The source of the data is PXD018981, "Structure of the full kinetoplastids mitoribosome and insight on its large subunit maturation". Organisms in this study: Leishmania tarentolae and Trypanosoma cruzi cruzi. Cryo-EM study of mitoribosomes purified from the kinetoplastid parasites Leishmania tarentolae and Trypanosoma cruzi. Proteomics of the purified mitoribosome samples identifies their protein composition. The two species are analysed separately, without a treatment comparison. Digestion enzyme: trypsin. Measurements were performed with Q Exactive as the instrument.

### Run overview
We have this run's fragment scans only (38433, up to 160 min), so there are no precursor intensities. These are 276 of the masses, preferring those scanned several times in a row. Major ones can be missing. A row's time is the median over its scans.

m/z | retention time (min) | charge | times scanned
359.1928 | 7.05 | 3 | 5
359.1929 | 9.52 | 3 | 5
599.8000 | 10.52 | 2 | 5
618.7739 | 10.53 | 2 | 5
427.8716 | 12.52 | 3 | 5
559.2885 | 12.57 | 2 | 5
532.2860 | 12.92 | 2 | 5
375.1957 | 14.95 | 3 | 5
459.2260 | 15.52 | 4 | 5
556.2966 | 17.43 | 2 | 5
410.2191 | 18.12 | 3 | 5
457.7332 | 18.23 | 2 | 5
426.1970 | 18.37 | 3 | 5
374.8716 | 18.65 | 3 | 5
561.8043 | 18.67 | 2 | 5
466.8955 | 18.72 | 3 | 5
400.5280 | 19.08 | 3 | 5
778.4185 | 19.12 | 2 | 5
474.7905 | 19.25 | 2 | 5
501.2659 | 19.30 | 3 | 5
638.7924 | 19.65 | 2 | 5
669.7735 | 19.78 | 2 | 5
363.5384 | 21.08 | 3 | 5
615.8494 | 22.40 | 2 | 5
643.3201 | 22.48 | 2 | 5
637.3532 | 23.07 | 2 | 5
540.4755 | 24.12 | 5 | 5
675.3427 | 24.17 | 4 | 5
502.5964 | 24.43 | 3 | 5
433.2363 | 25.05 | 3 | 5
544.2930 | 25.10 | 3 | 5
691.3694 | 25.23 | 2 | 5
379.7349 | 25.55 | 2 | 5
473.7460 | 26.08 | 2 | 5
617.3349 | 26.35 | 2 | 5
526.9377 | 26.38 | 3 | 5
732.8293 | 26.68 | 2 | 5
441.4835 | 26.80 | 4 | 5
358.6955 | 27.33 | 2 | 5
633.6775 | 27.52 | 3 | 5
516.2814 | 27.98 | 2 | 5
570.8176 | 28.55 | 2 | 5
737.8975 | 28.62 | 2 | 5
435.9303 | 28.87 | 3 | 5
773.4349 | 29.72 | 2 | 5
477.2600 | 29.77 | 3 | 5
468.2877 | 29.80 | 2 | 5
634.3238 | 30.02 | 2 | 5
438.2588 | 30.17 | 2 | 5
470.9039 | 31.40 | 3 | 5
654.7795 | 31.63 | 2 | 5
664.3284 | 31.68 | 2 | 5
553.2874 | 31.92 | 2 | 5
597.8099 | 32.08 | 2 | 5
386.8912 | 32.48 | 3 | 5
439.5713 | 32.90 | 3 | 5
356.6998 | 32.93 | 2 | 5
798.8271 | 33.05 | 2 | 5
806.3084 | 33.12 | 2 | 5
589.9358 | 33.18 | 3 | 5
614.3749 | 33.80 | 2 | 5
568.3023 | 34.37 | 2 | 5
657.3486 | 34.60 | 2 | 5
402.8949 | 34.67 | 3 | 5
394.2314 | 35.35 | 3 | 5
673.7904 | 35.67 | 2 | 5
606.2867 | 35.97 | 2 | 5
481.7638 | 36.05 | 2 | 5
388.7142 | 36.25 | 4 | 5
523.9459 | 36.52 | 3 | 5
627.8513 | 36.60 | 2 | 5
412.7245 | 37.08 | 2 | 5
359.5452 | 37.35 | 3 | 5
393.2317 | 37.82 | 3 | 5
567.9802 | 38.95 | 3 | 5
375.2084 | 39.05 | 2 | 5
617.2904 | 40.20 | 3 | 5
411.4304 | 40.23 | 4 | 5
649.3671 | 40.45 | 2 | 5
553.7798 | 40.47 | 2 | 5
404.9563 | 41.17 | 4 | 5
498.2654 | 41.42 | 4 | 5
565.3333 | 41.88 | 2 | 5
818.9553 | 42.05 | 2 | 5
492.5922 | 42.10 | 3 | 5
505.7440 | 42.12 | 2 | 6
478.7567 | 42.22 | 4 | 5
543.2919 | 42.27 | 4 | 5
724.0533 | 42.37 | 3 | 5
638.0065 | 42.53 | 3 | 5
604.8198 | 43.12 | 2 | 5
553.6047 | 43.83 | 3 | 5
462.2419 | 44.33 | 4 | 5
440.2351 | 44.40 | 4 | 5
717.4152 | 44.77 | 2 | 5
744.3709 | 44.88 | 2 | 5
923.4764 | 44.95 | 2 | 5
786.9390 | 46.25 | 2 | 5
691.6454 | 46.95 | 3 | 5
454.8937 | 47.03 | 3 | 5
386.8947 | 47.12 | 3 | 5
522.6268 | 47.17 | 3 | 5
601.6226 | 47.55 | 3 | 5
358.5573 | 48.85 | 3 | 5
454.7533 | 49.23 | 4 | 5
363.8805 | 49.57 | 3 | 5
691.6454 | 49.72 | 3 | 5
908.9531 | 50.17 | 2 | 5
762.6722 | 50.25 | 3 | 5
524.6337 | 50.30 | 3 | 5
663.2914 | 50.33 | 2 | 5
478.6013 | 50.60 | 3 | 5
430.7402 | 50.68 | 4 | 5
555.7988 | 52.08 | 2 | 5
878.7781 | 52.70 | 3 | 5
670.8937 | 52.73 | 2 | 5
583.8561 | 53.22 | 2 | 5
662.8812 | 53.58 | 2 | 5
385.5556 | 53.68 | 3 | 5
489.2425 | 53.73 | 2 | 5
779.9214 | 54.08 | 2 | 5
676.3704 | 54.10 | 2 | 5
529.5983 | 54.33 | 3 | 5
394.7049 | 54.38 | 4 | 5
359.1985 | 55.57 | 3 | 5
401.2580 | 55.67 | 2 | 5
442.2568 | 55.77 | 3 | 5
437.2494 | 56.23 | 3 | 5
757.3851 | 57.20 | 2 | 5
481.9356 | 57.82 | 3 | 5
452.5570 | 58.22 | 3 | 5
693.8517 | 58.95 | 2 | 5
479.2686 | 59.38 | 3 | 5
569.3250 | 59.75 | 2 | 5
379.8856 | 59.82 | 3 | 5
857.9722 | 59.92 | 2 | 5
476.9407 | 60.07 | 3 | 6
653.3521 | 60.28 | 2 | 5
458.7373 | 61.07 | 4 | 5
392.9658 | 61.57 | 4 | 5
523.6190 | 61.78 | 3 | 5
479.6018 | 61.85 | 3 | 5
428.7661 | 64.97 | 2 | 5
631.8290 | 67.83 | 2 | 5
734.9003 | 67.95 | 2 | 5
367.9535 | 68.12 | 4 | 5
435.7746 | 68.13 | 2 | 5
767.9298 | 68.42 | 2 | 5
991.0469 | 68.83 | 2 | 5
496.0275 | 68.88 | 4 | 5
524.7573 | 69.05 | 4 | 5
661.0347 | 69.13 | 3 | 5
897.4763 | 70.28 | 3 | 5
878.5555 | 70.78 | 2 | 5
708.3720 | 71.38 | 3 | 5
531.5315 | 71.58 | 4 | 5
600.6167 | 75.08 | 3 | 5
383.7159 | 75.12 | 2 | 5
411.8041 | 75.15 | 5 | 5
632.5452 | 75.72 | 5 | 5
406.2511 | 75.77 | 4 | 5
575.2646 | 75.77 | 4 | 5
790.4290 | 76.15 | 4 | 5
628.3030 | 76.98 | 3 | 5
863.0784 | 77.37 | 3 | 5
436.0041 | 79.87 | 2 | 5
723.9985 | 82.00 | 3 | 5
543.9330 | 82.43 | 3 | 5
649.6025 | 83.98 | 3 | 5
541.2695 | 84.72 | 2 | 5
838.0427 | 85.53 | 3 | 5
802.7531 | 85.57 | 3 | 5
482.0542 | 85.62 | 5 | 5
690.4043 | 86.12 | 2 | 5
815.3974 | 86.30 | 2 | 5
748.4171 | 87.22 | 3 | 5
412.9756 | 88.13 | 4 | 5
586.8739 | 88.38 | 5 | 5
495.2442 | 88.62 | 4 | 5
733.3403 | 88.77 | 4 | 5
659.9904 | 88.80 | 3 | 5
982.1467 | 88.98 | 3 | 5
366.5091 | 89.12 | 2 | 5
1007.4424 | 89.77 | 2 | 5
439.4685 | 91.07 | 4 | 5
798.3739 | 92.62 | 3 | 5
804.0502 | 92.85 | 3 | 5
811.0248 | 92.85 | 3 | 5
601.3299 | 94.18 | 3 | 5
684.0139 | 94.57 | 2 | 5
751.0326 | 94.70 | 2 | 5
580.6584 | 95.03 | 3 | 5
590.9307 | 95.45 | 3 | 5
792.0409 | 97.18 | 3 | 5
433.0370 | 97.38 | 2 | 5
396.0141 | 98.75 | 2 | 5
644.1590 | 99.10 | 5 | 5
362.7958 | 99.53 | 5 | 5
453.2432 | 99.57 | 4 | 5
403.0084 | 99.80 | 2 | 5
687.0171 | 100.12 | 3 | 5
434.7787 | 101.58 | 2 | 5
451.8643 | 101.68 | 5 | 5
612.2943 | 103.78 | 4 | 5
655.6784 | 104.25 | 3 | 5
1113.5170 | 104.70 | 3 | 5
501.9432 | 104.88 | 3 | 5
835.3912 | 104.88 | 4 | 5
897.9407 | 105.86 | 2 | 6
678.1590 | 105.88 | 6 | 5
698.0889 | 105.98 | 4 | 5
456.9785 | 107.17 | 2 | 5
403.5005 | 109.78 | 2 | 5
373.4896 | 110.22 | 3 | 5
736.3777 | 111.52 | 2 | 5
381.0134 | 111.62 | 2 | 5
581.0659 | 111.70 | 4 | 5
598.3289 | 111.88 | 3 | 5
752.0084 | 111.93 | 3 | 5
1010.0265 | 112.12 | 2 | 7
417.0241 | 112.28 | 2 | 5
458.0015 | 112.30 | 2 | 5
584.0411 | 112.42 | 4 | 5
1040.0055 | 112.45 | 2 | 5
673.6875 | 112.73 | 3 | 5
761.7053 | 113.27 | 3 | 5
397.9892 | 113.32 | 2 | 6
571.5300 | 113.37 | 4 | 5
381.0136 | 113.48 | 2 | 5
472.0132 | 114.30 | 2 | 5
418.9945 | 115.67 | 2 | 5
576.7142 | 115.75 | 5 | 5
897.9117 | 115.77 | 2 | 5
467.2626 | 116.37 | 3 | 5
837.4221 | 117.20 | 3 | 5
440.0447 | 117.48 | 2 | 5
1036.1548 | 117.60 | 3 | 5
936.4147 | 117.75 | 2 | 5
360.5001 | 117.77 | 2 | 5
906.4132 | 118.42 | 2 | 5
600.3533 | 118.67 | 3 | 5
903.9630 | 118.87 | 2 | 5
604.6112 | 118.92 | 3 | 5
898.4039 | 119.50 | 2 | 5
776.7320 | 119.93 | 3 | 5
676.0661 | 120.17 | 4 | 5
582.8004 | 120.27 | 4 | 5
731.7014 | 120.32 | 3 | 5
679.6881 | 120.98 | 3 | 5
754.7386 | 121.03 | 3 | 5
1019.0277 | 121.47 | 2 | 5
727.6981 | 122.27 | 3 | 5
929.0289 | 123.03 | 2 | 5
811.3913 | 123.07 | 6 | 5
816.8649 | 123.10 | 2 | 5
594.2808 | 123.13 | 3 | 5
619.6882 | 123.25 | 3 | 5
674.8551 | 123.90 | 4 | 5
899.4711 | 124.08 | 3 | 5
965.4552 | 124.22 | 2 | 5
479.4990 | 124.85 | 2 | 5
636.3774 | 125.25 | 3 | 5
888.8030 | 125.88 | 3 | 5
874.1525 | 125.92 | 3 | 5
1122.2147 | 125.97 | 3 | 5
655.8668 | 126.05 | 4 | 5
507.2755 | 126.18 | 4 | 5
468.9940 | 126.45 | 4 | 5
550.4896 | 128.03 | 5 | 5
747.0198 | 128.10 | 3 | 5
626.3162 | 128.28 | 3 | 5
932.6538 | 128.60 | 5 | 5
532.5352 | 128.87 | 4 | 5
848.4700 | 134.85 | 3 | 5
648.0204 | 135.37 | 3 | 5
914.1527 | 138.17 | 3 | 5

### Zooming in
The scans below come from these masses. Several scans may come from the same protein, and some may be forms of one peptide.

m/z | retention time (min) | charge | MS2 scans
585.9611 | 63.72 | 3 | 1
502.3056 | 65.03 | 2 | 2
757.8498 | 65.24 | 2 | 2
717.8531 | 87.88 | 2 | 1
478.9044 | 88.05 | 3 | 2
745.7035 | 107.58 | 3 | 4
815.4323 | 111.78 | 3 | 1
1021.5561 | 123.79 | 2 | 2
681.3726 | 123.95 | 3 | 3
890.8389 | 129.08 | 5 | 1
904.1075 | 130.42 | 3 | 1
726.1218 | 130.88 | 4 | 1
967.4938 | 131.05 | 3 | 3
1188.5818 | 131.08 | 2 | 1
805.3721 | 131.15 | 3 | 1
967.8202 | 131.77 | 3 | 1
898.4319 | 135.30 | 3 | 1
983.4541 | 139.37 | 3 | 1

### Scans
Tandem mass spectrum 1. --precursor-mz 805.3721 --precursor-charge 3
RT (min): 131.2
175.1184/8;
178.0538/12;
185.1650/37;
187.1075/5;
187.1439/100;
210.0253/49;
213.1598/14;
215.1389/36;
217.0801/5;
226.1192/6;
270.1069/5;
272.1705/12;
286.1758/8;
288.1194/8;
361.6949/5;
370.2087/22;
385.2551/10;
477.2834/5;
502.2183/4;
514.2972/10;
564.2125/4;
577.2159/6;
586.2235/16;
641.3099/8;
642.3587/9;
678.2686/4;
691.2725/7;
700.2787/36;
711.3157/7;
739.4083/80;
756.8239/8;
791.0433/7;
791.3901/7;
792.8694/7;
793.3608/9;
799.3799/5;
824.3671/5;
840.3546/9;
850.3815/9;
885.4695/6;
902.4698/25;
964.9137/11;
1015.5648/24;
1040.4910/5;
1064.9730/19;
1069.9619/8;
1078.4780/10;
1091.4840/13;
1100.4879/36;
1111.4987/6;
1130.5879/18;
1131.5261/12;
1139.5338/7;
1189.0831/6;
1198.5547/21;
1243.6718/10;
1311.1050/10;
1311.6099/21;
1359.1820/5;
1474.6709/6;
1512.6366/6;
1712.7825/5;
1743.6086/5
Peptide: TLASLNDDSTDIDLYPQELPR with a calcium ion in place of two protons (+37.947 Da); the site is not settled
Confidence: highly likely
Fragment ions: y1 175.1184, a2 187.1439, b2 215.1389, int. PQ 226.1192, y2 272.1705, b3 286.1758, y6-NH3++ 361.6949, y6++ 370.2087, y3 385.2551, y4 514.2972, y5 642.3587, y6 739.4083, y13++ 792.8694, parent-H2O+++ 799.3799, y14++ 850.3815, y7 902.4698, y16++ 964.9137, y8 1015.5648, y18++ 1064.9730, y19-H2O++ 1091.4840, y19++ 1100.4879, y9 1130.5879, y10 1243.6718, b14 1512.6366

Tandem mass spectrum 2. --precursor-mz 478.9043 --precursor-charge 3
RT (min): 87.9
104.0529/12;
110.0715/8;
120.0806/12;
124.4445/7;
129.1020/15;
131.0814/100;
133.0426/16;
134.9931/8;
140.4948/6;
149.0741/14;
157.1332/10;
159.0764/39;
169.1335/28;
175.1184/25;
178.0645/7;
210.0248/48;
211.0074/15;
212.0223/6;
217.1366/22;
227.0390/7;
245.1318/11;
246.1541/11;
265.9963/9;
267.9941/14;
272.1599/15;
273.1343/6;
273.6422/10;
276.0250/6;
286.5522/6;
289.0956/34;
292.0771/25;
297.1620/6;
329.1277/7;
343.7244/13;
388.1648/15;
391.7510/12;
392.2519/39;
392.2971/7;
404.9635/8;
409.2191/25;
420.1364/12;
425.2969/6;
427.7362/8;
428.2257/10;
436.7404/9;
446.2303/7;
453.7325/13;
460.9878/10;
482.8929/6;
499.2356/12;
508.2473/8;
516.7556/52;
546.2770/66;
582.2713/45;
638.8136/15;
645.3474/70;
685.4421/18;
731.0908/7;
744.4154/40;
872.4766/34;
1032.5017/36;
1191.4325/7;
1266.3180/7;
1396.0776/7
Peptide: SALMC[+57.0215]QVVHYAR
Confidence: almost certain
Fragment ions: M immonium 104.0529, H immonium 110.0715, a2 131.0814, C(cam) immonium 133.0426, b2 159.0764, y1 175.1184, int. LM-CO 217.1366, int. LM 245.1318, y2 246.1541, b3 272.1599, y4++ 273.6422, int. C[+57.0215]Q 289.0956, int. MC[+57.0215] 292.0771, int. C[+57.0215]QV 388.1648, y3 409.2191, int. MC[+57.0215]Q 420.1364, y7-NH3++ 428.2257, y7++ 436.7404, y8-NH3++ 508.2473, y8++ 516.7556, y4 546.2770, y9++ 582.2713, y10++ 638.8136, y5 645.3474, y6 744.4154, y7 872.4766, y8 1032.5017

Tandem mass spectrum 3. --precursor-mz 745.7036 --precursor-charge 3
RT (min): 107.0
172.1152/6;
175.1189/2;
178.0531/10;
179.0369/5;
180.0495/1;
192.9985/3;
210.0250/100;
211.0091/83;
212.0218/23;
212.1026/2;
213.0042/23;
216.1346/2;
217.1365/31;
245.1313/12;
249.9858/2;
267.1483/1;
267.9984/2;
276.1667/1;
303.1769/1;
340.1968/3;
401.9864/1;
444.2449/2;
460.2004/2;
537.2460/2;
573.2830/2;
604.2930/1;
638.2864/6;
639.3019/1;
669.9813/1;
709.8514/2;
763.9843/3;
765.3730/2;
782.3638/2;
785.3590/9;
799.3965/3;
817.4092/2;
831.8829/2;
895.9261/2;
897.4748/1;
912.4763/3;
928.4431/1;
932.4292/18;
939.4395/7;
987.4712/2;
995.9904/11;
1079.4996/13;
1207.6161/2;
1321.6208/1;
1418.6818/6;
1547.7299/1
Peptide: MILSKDEPNKFFFTC[+57.0215]TTR
Confidence: almost certain
Fragment ions: y1 175.1189, a2 217.1365, b2 245.1313, y2 276.1667, int. PNK 340.1968, int. LSKD 444.2449, int. SKDE 460.2004, y4 537.2460, y9++ 604.2930, y5 638.2864, y11++ 709.8514, y12-H2O++ 765.3730, y6 785.3590, b13++ 799.3965, b7 817.4092, y13++ 831.8829, y14++ 895.9261, y7 932.4292, y15++ 939.4395, y16-NH3++ 987.4712, y16++ 995.9904, y8 1079.4996, y10 1321.6208, y11 1418.6818, y12 1547.7299

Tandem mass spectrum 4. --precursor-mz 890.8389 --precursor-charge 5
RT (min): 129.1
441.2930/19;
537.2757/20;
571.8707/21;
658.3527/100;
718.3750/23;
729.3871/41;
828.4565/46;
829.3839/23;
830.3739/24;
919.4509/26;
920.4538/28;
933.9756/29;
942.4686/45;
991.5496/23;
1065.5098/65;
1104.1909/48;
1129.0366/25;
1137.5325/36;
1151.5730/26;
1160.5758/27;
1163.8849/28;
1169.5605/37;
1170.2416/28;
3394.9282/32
Peptide: LKC[+57.0215]TPNDLPVEQGERQPQNLYELC[+57.0215]EWGHQVVAPASIDR isolated at M+3
Confidence: about even
Fragment ions: y6 658.3527, y13++ 718.3750, y7 729.3871, y8 828.4565, b7 829.3839, y16++ 919.4509, b8 942.4686, y18++ 1065.5098

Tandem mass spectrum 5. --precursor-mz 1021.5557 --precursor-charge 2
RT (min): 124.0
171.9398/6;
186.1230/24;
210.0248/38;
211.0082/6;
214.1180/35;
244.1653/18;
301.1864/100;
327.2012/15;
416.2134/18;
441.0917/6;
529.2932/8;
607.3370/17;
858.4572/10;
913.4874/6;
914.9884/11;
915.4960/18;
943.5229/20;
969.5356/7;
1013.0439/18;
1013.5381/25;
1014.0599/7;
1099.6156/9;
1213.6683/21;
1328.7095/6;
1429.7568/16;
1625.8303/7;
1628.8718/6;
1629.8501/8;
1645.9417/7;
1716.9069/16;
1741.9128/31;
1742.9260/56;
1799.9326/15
Peptide: NVLSSLTNNRPGFIIDGPK
Confidence: almost certain
Fragment ions: a2 186.1230, b2 214.1180, y2 244.1653, y3 301.1864, b3 327.2012, y4 416.2134, y5 529.2932, y11++ 607.3370, y16++ 858.4572, y17++ 914.9884, y17++ iso1 915.4960, y9 943.5229, parent-NH3++ 1013.0439, parent-NH3++ iso1 1013.5381, y10 1099.6156, y11 1213.6683, y15 1628.8718, b16 1741.9128, b16 iso1 1742.9260

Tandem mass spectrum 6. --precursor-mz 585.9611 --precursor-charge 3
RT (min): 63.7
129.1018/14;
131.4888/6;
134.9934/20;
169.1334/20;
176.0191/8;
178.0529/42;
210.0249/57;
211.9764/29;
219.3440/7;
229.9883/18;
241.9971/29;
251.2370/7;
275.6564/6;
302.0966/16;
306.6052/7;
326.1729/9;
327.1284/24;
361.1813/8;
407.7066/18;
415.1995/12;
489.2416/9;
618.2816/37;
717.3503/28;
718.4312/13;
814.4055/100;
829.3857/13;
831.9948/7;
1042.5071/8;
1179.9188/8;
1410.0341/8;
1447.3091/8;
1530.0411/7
Peptide: LKC[+57.0215]TPNDLPVEQGER
Confidence: almost certain
Fragment ions: int. DLP 326.1729, int. PND 327.1284, y3 361.1813, y7++ 407.7066, b7++ 415.1995, y4 489.2416, y5 618.2816, y6 717.3503, y7 814.4055, b7 829.3857, y9 1042.5071

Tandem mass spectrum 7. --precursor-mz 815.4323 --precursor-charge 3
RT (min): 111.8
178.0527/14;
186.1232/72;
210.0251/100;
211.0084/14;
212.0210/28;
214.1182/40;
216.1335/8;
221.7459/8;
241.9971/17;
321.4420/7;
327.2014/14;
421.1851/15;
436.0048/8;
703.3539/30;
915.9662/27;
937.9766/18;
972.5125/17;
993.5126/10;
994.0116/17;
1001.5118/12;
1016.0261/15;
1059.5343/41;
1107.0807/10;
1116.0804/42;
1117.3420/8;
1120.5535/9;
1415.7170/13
Relative to scan 5, this peptide measures about 402.18 Da heavier. The peaks in common include that scan's b2 and b3. Moved by the same mass, divided by the ion's charge: scan 5's y3 to 703.3539 (y7 here), y16++ to 1059.5343 (y20++ here), y17++ to 1116.0804 (y21++ here).
Peptide: NVLSSLTNNRPGFIIDGPKGC[+57.0215]GK
Confidence: highly likely
Fragment ions: a2 186.1232, b2 214.1182, b3 327.2014, y4 421.1851, y7 703.3539, y17++ 915.9662, y18++ 972.5125, y19++ 1016.0261, y20++ 1059.5343, y21-H2O++ 1107.0807, y21++ 1116.0804

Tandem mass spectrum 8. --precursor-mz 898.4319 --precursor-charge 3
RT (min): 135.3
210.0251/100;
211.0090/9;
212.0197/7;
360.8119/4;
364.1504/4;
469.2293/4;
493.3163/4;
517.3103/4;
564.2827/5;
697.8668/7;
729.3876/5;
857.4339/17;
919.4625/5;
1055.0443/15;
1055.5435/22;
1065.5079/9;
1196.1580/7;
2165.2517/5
Peptide: [-17.0265]-QPQNLYELC[+57.0215]EWGHQVVAPASIDR
Confidence: about even
Fragment ions: b5 564.2827, y7 729.3876, y16++ 919.4625, y18++ 1065.5079

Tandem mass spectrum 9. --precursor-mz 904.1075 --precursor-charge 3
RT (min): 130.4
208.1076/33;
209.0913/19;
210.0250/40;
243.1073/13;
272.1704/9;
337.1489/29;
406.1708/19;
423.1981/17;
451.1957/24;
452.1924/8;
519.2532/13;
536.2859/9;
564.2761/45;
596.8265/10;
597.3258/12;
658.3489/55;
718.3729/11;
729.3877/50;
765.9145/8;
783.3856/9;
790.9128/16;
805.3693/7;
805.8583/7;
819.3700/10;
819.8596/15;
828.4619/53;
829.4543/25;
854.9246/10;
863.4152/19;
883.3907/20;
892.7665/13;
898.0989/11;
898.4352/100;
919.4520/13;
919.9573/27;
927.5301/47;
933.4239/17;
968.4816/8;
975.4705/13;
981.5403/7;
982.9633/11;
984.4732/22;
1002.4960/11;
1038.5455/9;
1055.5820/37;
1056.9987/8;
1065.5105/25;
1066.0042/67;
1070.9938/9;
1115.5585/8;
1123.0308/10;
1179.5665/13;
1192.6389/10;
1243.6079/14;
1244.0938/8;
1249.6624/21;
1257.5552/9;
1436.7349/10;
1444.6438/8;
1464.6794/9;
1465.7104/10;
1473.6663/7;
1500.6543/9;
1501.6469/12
Peptide: QPQNLYELC[+57.0215]EWGHQVVAPASIDR
Confidence: highly likely
Fragment ions: b2-H2O 208.1076, b2-NH3 209.0913, int. QN 243.1073, b3-NH3 337.1489, b4-NH3 451.1957, int. QNLY 519.2532, b5-NH3 564.2761, y11++ 596.8265, y11++ iso1 597.3258, y6 658.3489, y13++ 718.3729, y7 729.3877, b13-H2O++ 819.3700, b13-NH3++ 819.8596, y8 828.4619, b14-H2O++ 883.3907, parent-H2O+++ 898.0989, parent-NH3+++ 898.4352, y16++ 919.4520, y16++ iso1 919.9573, y9 927.5301, b15-NH3++ 933.4239, b8-H2O 968.4816, y17-NH3++ 975.4705, y10-NH3 1038.5455, y10 1055.5820, y18-NH3++ 1056.9987, y18++ 1065.5105, y11 1192.6389, y12 1249.6624, b10-H2O 1257.5552, b12-H2O 1500.6543, b12-NH3 1501.6469

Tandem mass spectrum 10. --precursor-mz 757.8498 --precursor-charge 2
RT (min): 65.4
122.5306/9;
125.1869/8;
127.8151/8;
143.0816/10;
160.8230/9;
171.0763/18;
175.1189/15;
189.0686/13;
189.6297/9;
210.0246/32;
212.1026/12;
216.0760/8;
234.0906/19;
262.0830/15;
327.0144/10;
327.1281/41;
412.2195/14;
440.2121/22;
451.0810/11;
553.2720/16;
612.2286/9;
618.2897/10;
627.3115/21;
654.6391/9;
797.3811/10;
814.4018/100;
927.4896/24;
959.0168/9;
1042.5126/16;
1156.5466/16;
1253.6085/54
Compared with scan 6, the neutral mass is about 241.18 Da lighter. The peaks in common include that scan's y5, y7 and y9.
Peptide: C[+57.0215]TPNDLPVEQGER
Confidence: almost certain
Fragment ions: y1 175.1189, int. PN 212.1026, a2 234.0906, b2 262.0830, int. PND 327.1281, int. PNDL 440.2121, y5 618.2897, y11++ 627.3115, y7-NH3 797.3811, y7 814.4018, y8 927.4896, y9 1042.5126, y10 1156.5466, y11 1253.6085

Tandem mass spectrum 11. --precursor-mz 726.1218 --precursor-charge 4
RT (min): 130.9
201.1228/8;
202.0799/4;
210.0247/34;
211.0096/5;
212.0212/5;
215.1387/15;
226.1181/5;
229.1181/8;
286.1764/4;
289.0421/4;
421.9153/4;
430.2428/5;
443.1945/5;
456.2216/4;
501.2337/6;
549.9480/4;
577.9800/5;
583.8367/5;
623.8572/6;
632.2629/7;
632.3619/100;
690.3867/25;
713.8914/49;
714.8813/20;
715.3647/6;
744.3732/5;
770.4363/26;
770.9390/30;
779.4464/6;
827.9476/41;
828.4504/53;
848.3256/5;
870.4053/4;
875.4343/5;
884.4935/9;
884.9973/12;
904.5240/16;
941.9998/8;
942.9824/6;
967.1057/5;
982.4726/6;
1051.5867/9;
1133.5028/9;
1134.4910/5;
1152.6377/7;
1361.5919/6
Peptide: TLASLNDDSTDIDLYPQELPRIPASR isolated at M+1
Confidence: highly likely
Fragment ions: int. SL 201.1228, b2 215.1387, int. PQ 226.1181, int. DI 229.1181, b3 286.1764, y11+++ 421.9153, y4 430.2428, y10++ 583.8367, y11-NH3++ 623.8572, y11++ 632.3619, y12++ 713.8914, b7 715.3647, y13++ 770.4363, y13++ iso1 770.9390, y7-NH3 779.4464, y14++ 827.9476, y14++ iso1 828.4504, y15++ 884.4935, y15++ iso1 884.9973, y16++ 941.9998, b11 1133.5028, b13 1361.5919

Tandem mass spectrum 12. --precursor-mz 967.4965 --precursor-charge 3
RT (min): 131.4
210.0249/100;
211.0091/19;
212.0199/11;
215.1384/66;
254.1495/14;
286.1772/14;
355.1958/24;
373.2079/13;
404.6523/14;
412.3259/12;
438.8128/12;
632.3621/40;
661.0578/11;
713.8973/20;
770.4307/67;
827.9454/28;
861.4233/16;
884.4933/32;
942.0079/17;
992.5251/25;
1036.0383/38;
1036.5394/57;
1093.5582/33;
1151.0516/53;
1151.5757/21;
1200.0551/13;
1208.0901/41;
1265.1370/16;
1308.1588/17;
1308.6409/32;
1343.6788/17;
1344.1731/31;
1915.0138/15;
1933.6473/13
Compared with scan 1, the neutral mass is about 486.37 Da heavier. Shared peaks include scan 1's b2 and b3. Moved by the same mass, divided by the ion's charge: that scan's y13++ to 1036.0383 (y18++ here), y14++ to 1093.5582 (y19++ here), y16++ to 1208.0901 (y21++ here), y18++ to 1308.1588 (y23++ here), y19++ to 1343.6788 (y24++ here).
Peptide: TLASLNDDSTDIDLYPQELPRIPASR
Confidence: almost certain
Fragment ions: b2 215.1384, b3 286.1772, b4-H2O 355.1958, b4 373.2079, y11++ 632.3621, y12++ 713.8973, y13++ 770.4307, y14++ 827.9454, y15++ 884.4933, y16++ 942.0079, y17++ 992.5251, y18++ 1036.0383, y18++ iso1 1036.5394, y19++ 1093.5582, y20++ 1151.0516, y21++ 1208.0901, y23++ 1308.1588, y24++ 1343.6788, y24++ iso1 1344.1731

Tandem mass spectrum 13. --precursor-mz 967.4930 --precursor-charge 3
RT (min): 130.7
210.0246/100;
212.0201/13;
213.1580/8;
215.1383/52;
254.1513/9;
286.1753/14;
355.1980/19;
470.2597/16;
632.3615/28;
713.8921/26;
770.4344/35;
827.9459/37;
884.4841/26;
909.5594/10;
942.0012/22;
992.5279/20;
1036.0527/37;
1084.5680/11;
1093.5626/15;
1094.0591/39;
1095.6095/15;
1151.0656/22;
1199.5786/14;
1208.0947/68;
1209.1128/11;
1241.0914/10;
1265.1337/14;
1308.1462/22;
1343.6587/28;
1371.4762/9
The same precursor as scan 12. The peaks in common include scan 12's y16++, y17++, y18++, y19++, y20++, y21++, y23++ and y24++.
Peptide: TLASLNDDSTDIDLYPQELPRIPASR
Confidence: almost certain
Fragment ions: b2 215.1383, b3 286.1753, b4-H2O 355.1980, y11++ 632.3615, y12++ 713.8921, y13++ 770.4344, y14++ 827.9459, y15++ 884.4841, y8 909.5594, y16++ 942.0012, y17++ 992.5279, y18++ 1036.0527, y19++ 1093.5626, y20++ 1151.0656, y21-NH3++ 1199.5786, y21++ 1208.0947, y23++ 1308.1462, y24++ 1343.6587

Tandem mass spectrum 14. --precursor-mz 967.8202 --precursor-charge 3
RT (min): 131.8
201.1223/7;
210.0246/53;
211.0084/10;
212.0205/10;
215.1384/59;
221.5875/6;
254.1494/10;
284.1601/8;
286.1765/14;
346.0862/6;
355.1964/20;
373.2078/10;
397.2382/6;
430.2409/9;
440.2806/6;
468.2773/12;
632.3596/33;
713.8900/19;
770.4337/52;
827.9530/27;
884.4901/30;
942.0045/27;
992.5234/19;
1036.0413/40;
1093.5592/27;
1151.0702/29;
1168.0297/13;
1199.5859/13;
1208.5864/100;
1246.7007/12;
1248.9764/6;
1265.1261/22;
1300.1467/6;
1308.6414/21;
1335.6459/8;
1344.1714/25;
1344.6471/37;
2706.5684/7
Relative to scan 12, this peptide measures about 0.97 Da heavier. The peaks in common include that scan's y13++, y14++, y15++, y16++, y17++, y18++, y19++ and y20++. Shifted by that mass, divided by the ion's charge: scan 12's y21++ to 1208.5864, y23++ to 1308.6414, y24++ to 1344.1714.
Peptide: TLASLN[+0.9840]DDSTDIDLYPQELPRIPASR
Confidence: almost certain
Fragment ions: int. SL 201.1223, b2 215.1384, b3 286.1765, int. N[+0.9840]DD 346.0862, b4-H2O 355.1964, b4 373.2078, y4 430.2409, b5-H2O 468.2773, y11++ 632.3596, y12++ 713.8900, y13++ 770.4337, y14++ 827.9530, y15++ 884.4901, y16++ 942.0045, y17++ 992.5234, y18++ 1036.0413, y19++ 1093.5592, y20++ 1151.0702, y21-H2O++ 1199.5859, y21++ 1208.5864, y11-NH3 1246.7007, y22++ 1265.1261, y23++ 1308.6414, y24-NH3++ 1335.6459, y24++ 1344.1714

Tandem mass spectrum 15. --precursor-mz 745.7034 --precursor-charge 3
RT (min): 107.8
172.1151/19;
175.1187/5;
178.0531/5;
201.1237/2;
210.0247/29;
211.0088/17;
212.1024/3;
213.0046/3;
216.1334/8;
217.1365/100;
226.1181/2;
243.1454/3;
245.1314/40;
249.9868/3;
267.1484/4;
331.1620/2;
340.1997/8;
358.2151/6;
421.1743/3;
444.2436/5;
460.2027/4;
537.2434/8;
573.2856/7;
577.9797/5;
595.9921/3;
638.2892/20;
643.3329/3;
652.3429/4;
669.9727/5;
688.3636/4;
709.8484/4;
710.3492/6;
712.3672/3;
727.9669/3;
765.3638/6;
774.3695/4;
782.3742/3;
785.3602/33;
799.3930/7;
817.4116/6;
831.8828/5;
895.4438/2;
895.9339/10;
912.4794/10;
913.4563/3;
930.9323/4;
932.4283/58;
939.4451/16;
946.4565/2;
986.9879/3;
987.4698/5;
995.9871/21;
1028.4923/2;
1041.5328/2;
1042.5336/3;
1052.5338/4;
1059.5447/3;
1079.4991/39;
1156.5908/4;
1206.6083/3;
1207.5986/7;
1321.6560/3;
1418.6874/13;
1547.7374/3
Same precursor as scan 3. Recurring here: scan 3's y8, y11, y11++, y12, y13++, y14++, y15++ and y16++.
Peptide: MILSKDEPNKFFFTC[+57.0215]TTR
Confidence: almost certain
Fragment ions: y1 175.1187, int. LS 201.1237, int. PN 212.1024, int. SK 216.1334, a2 217.1365, int. NK 243.1454, b2 245.1314, int. SKD 331.1620, int. PNK 340.1997, b3 358.2151, int. LSKD 444.2436, int. SKDE 460.2027, y4 537.2434, y5 638.2892, b11-H2O++ 643.3329, b11++ 652.3429, b6 688.3636, y11++ 709.8484, y11++ iso1 710.3492, y12-H2O++ 765.3638, y12++ 774.3695, y6 785.3602, b7 817.4116, y13++ 831.8828, y14++ 895.9339, y15-NH3++ 930.9323, y7 932.4283, y15++ 939.4451, y16-H2O++ 986.9879, y16-NH3++ 987.4698, y16++ 995.9871, y17++ 1052.5338, y8 1079.4991, b10 1156.5908, y9 1207.5986, y11 1418.6874, y12 1547.7374

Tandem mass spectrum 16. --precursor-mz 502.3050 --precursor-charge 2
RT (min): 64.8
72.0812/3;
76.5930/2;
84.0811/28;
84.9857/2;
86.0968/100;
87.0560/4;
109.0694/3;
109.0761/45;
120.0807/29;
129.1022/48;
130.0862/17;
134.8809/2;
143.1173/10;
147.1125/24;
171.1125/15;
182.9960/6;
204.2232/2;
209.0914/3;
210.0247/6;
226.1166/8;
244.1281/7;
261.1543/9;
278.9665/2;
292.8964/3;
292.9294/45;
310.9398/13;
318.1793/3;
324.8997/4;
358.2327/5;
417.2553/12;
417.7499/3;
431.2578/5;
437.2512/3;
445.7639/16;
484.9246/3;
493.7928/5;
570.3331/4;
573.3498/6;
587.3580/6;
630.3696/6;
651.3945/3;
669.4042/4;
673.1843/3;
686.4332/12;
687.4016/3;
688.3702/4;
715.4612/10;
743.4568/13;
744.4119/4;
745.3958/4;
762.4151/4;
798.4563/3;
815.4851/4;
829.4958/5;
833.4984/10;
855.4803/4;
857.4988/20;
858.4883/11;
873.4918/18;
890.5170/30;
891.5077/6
Peptide: LGFVRGLNK
Confidence: almost certain
Fragment ions: V immonium 72.0812, K-NH3 immonium 84.0811, L/I immonium 86.0968, N immonium 87.0560, F immonium 120.0807, y1-H2O 129.1022, y1-NH3 130.0862, a2 143.1173, y1 147.1125, b2 171.1125, y2-NH3 244.1281, y2 261.1543, b3 318.1793, b4 417.2553, y4 431.2578, y8-NH3++ 437.2512, y8++ 445.7639, parent-NH3++ 493.7928, y5-NH3 570.3331, b5 573.3498, y5 587.3580, b6 630.3696, y6-NH3 669.4042, y6 686.4332, a7 715.4612, b7 743.4568, y7 833.4984, b8 857.4988, y8-NH3 873.4918, y8 890.5170

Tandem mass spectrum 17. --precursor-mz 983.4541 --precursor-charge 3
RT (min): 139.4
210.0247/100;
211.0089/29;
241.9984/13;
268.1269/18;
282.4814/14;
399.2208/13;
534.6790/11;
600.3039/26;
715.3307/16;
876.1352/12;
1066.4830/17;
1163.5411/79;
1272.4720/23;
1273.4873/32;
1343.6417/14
Peptide: EWTHGEWC[+57.0215]WPSTILPGFFDAPDAAR isolated at M+2
Confidence: about even
Fragment ions: int. PSTI 399.2208, y6 600.3039, y7 715.3307, y10 1066.4830, y11 1163.5411, b9 1272.4720

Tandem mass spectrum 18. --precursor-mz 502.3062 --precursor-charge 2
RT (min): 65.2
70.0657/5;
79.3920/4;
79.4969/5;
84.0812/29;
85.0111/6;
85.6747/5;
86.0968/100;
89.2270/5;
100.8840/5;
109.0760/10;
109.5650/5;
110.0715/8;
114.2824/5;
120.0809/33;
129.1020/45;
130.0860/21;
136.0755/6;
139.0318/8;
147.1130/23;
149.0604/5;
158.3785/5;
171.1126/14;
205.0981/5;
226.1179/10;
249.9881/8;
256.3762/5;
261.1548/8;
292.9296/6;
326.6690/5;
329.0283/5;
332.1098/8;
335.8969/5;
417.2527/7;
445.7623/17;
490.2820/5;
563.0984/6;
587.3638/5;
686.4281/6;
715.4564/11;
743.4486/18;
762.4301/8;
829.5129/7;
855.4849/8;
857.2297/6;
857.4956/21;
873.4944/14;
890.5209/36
Same precursor as scan 16 and at about the same time. The peaks in common include that scan's b7, b8, y1, y2, y5, y6, y8 and y8++.
Peptide: LGFVRGLNK
Confidence: almost certain
Fragment ions: K-NH3 immonium 84.0812, L/I immonium 86.0968, F immonium 120.0809, y1-H2O 129.1020, y1-NH3 130.0860, y1 147.1130, b2 171.1126, int. GF 205.0981, y2 261.1548, b4 417.2527, y8++ 445.7623, y5 587.3638, y6 686.4281, a7 715.4564, b7 743.4486, b8 857.4956, y8-NH3 873.4944, y8 890.5209

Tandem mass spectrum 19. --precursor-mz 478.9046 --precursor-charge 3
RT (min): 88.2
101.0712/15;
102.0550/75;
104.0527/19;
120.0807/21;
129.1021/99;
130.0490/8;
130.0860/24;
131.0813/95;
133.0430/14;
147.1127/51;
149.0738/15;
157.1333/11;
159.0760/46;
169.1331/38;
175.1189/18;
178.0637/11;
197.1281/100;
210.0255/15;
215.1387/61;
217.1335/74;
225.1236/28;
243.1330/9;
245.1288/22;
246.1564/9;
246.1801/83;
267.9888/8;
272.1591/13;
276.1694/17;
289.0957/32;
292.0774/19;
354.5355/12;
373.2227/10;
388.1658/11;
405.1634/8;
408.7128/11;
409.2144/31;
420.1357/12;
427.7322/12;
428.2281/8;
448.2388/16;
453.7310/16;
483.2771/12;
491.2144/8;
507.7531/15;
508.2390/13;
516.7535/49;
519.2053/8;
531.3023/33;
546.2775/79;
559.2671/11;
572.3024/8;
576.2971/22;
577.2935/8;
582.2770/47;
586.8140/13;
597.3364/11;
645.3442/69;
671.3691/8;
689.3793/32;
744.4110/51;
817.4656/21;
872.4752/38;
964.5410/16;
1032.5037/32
Same precursor as scan 2 and at about the same time. Shared peaks include scan 2's y3, y4, y5, y6, y7, y8, y8++ and y9++.
Peptide: SALMC[+57.0215]QVVHYAR
Confidence: almost certain
Fragment ions: Q immonium 101.0712, M immonium 104.0527, a2 131.0813, C(cam) immonium 133.0430, b2 159.0760, y1 175.1189, y2 246.1564, b3 272.1591, int. C[+57.0215]QV 388.1658, int. LMC[+57.0215] 405.1634, y3 409.2144, int. MC[+57.0215]Q 420.1357, y7-NH3++ 428.2281, y8-NH3++ 508.2390, y8++ 516.7535, int. MC[+57.0215]QV 519.2053, y4 546.2775, y9++ 582.2770, y5 645.3442, y6 744.4110, y7 872.4752, y8 1032.5037
Probable second peptide in the scan: ELEPFKIQSDVK/3 at m/z 478.26, with y1 147.1127, b2 243.1330, y2 246.1801, y4 448.2388, y5 576.2971, y6 689.3793, y8 964.5410

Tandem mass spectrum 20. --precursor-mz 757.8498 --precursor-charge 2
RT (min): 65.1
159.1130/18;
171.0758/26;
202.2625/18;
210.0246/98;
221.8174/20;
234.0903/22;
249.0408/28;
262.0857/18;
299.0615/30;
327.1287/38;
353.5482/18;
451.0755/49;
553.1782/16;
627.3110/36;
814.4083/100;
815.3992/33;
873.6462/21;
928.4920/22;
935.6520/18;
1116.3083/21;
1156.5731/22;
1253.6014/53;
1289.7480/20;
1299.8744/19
Same precursor as scan 10 and at about the same time. Shared peaks include scan 10's b2, y7, y11 and y11++.
Peptide: C[+57.0215]TPNDLPVEQGER
Confidence: highly likely
Fragment ions: a2 234.0903, b2 262.0857, int. PND 327.1287, y11++ 627.3110, y7 814.4083, y10 1156.5731, y11 1253.6014

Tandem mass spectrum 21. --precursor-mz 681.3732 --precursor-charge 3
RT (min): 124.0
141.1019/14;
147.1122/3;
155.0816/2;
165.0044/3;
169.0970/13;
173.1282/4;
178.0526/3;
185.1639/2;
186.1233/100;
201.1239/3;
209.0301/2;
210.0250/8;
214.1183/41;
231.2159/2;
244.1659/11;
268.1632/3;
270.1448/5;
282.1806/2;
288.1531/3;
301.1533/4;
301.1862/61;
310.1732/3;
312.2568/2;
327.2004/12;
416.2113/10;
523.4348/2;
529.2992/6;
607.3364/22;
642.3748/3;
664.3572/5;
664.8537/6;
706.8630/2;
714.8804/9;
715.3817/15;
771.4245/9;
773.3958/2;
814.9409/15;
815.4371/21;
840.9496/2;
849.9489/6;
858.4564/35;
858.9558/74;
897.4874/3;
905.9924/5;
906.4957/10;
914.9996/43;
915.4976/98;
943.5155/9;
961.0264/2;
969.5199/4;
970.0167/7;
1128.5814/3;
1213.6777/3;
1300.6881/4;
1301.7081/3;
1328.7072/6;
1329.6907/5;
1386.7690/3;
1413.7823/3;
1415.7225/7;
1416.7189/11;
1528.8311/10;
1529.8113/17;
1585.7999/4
Same neutral mass as scan 5, in a different charge state and at about the same time. The peaks in common include that scan's y3, y4, y5, y9, y11, y11++, y16++ and y17++.
Peptide: NVLSSLTNNRPGFIIDGPK
Confidence: almost certain
Fragment ions: y1 147.1122, int. PG 155.0816, int. LS-CO 173.1282, a2 186.1233, int. LS 201.1239, b2 214.1183, y2 244.1659, int. LSS-H2O 270.1448, int. LSS 288.1531, y3 301.1862, b3-NH3 310.1732, b3 327.2004, y4 416.2113, y5 529.2992, y11++ 607.3364, y6 642.3748, y12++ 664.3572, y12++ iso1 664.8537, y13++ 714.8804, y13++ iso1 715.3817, y14++ 771.4245, y15++ 814.9409, y15++ iso1 815.4371, y16-NH3++ 849.9489, y16++ 858.4564, y17-H2O++ 905.9924, y17-NH3++ 906.4957, y17++ 914.9996, y9 943.5155, y11 1213.6777

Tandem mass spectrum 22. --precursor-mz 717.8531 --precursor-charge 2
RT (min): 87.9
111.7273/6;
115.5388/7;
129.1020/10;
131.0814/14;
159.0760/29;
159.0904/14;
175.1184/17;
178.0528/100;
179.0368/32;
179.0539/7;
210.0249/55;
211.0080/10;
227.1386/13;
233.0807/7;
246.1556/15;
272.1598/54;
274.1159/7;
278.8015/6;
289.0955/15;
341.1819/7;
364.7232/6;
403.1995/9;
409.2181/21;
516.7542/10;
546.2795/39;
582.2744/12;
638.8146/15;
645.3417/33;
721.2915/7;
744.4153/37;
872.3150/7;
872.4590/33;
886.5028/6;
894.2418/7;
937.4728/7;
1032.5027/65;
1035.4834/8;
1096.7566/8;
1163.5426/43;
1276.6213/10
Same neutral mass as scan 19, at another charge and at about the same time. The peaks in common include scan 19's y2, y3, y4, y5, y6, y8, y8++ and y9++.
Peptide: SALMC[+57.0215]QVVHYAR
Confidence: almost certain
Fragment ions: a2 131.0814, b2 159.0760, y1 175.1184, y2 246.1556, b3 272.1598, int. C[+57.0215]Q 289.0955, b4 403.1995, y3 409.2181, y8++ 516.7542, y4 546.2795, y9++ 582.2744, y10++ 638.8146, y5 645.3417, y6 744.4153, y8 1032.5027, y9 1163.5426, y10 1276.6213

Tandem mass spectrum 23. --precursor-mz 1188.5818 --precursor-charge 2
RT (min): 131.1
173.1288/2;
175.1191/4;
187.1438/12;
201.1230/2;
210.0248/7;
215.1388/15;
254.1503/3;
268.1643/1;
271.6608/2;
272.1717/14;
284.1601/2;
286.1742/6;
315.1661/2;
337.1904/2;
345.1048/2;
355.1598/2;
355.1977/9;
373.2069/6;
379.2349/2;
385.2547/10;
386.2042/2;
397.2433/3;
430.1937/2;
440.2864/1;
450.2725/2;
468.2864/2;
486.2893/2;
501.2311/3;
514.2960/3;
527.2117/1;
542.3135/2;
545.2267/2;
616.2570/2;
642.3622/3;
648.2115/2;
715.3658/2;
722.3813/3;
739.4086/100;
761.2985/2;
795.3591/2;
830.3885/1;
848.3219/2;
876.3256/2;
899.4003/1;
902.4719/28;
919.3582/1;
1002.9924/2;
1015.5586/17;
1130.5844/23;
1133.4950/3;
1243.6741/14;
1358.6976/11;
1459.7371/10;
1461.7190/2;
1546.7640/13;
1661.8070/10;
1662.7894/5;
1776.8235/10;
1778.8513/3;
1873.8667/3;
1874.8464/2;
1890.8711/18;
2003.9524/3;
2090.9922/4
Against scan 1, the neutral mass is about 37.95 Da lighter. Shared peaks include that scan's y3, y4, y5, y6, y7, y8, y9 and y10.
Peptide: TLASLNDDSTDIDLYPQELPR
Confidence: almost certain
Fragment ions: int. SL-CO 173.1288, y1 175.1191, a2 187.1438, int. SL 201.1230, b2 215.1388, b3-H2O 268.1643, y2 272.1717, b3 286.1742, int. SLN 315.1661, int. NDD 345.1048, int. PQE 355.1598, b4-H2O 355.1977, b4 373.2069, y3 385.2547, int. ASLN 386.2042, int. SLND 430.1937, b5-H2O 468.2864, b5 486.2893, y4 514.2960, y5 642.3622, b7 715.3658, y6-NH3 722.3813, y6 739.4086, b8 830.3885, b9-H2O 899.4003, y7 902.4719, y8 1015.5586, y9 1130.5844, b11 1133.4950, y10 1243.6741, y11 1358.6976, y12 1459.7371, y13 1546.7640, y14 1661.8070, y15 1776.8235, y16-NH3 1873.8667, y16 1890.8711, y17 2003.9524, y18 2090.9922

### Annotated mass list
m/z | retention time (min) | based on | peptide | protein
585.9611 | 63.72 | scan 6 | LKC[+57.0215]TPNDLPVEQGER | Small ribosomal subunit protein mS29 (A0A2V2VYK7)
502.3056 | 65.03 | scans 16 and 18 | LGFVRGLNK | Small ribosomal subunit protein mS29 (A0A2V2VYK7)
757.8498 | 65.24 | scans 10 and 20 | C[+57.0215]TPNDLPVEQGER | Small ribosomal subunit protein mS29 (A0A2V2VYK7)
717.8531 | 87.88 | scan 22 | SALMC[+57.0215]QVVHYAR | Small ribosomal subunit protein mS29 (A0A2V2VYK7)
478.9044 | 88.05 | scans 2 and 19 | SALMC[+57.0215]QVVHYAR | Small ribosomal subunit protein mS29 (A0A2V2VYK7)
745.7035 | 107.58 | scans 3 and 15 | MILSKDEPNKFFFTC[+57.0215]TTR | Small ribosomal subunit protein mS29 (A0A2V2VYK7)
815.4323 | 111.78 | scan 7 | NVLSSLTNNRPGFIIDGPKGC[+57.0215]GK | Small ribosomal subunit protein mS29 (A0A2V2VYK7)
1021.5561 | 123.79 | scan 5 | NVLSSLTNNRPGFIIDGPK | Small ribosomal subunit protein mS29 (A0A2V2VYK7)
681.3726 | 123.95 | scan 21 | NVLSSLTNNRPGFIIDGPK | Small ribosomal subunit protein mS29 (A0A2V2VYK7)
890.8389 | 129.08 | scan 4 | LKC[+57.0215]TPNDLPVEQGERQPQNLYELC[+57.0215]EWGHQVVAPASIDR isolated at M+3 (uncertain) | Small ribosomal subunit protein mS29 (A0A2V2VYK7), if the peptide is right
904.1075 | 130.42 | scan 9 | QPQNLYELC[+57.0215]EWGHQVVAPASIDR | Small ribosomal subunit protein mS29 (A0A2V2VYK7)
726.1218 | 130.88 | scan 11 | TLASLNDDSTDIDLYPQELPRIPASR isolated at M+1 | Small ribosomal subunit protein mS29 (A0A2V2VYK7)
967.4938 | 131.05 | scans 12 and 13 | TLASLNDDSTDIDLYPQELPRIPASR | Small ribosomal subunit protein mS29 (A0A2V2VYK7)
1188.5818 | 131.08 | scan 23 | TLASLNDDSTDIDLYPQELPR | Small ribosomal subunit protein mS29 (A0A2V2VYK7)
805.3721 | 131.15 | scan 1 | TLASLNDDSTDIDLYPQELPR, carrying a calcium ion in place of two protons (+37.947 Da) at an undetermined site | Small ribosomal subunit protein mS29 (A0A2V2VYK7)
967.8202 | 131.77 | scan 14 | TLASLN[+0.9840]DDSTDIDLYPQELPRIPASR | Small ribosomal subunit protein mS29 (A0A2V2VYK7)
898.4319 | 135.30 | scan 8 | [-17.0265]-QPQNLYELC[+57.0215]EWGHQVVAPASIDR (uncertain) | Small ribosomal subunit protein mS29 (A0A2V2VYK7), if the peptide is right
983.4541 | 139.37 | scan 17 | EWTHGEWC[+57.0215]WPSTILPGFFDAPDAAR isolated at M+2 (uncertain) | Small ribosomal subunit protein mS29 (A0A2V2VYK7), if the peptide is right

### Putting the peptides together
- Scans 1, 2, 3, 5, 6, 7, 9, 10, 11, 12, 13, 14, 15, 16, 18, 19, 20, 21, 22 and 23: 10 peptides of Small ribosomal subunit protein mS29 (C3747_202g20, A0A2V2VYK7, Trypanosoma cruzi). These scans cover residues 133-167, 224-261 and 307-359 of its 500 residues. Scans 4, 8 and 17 may belong here too.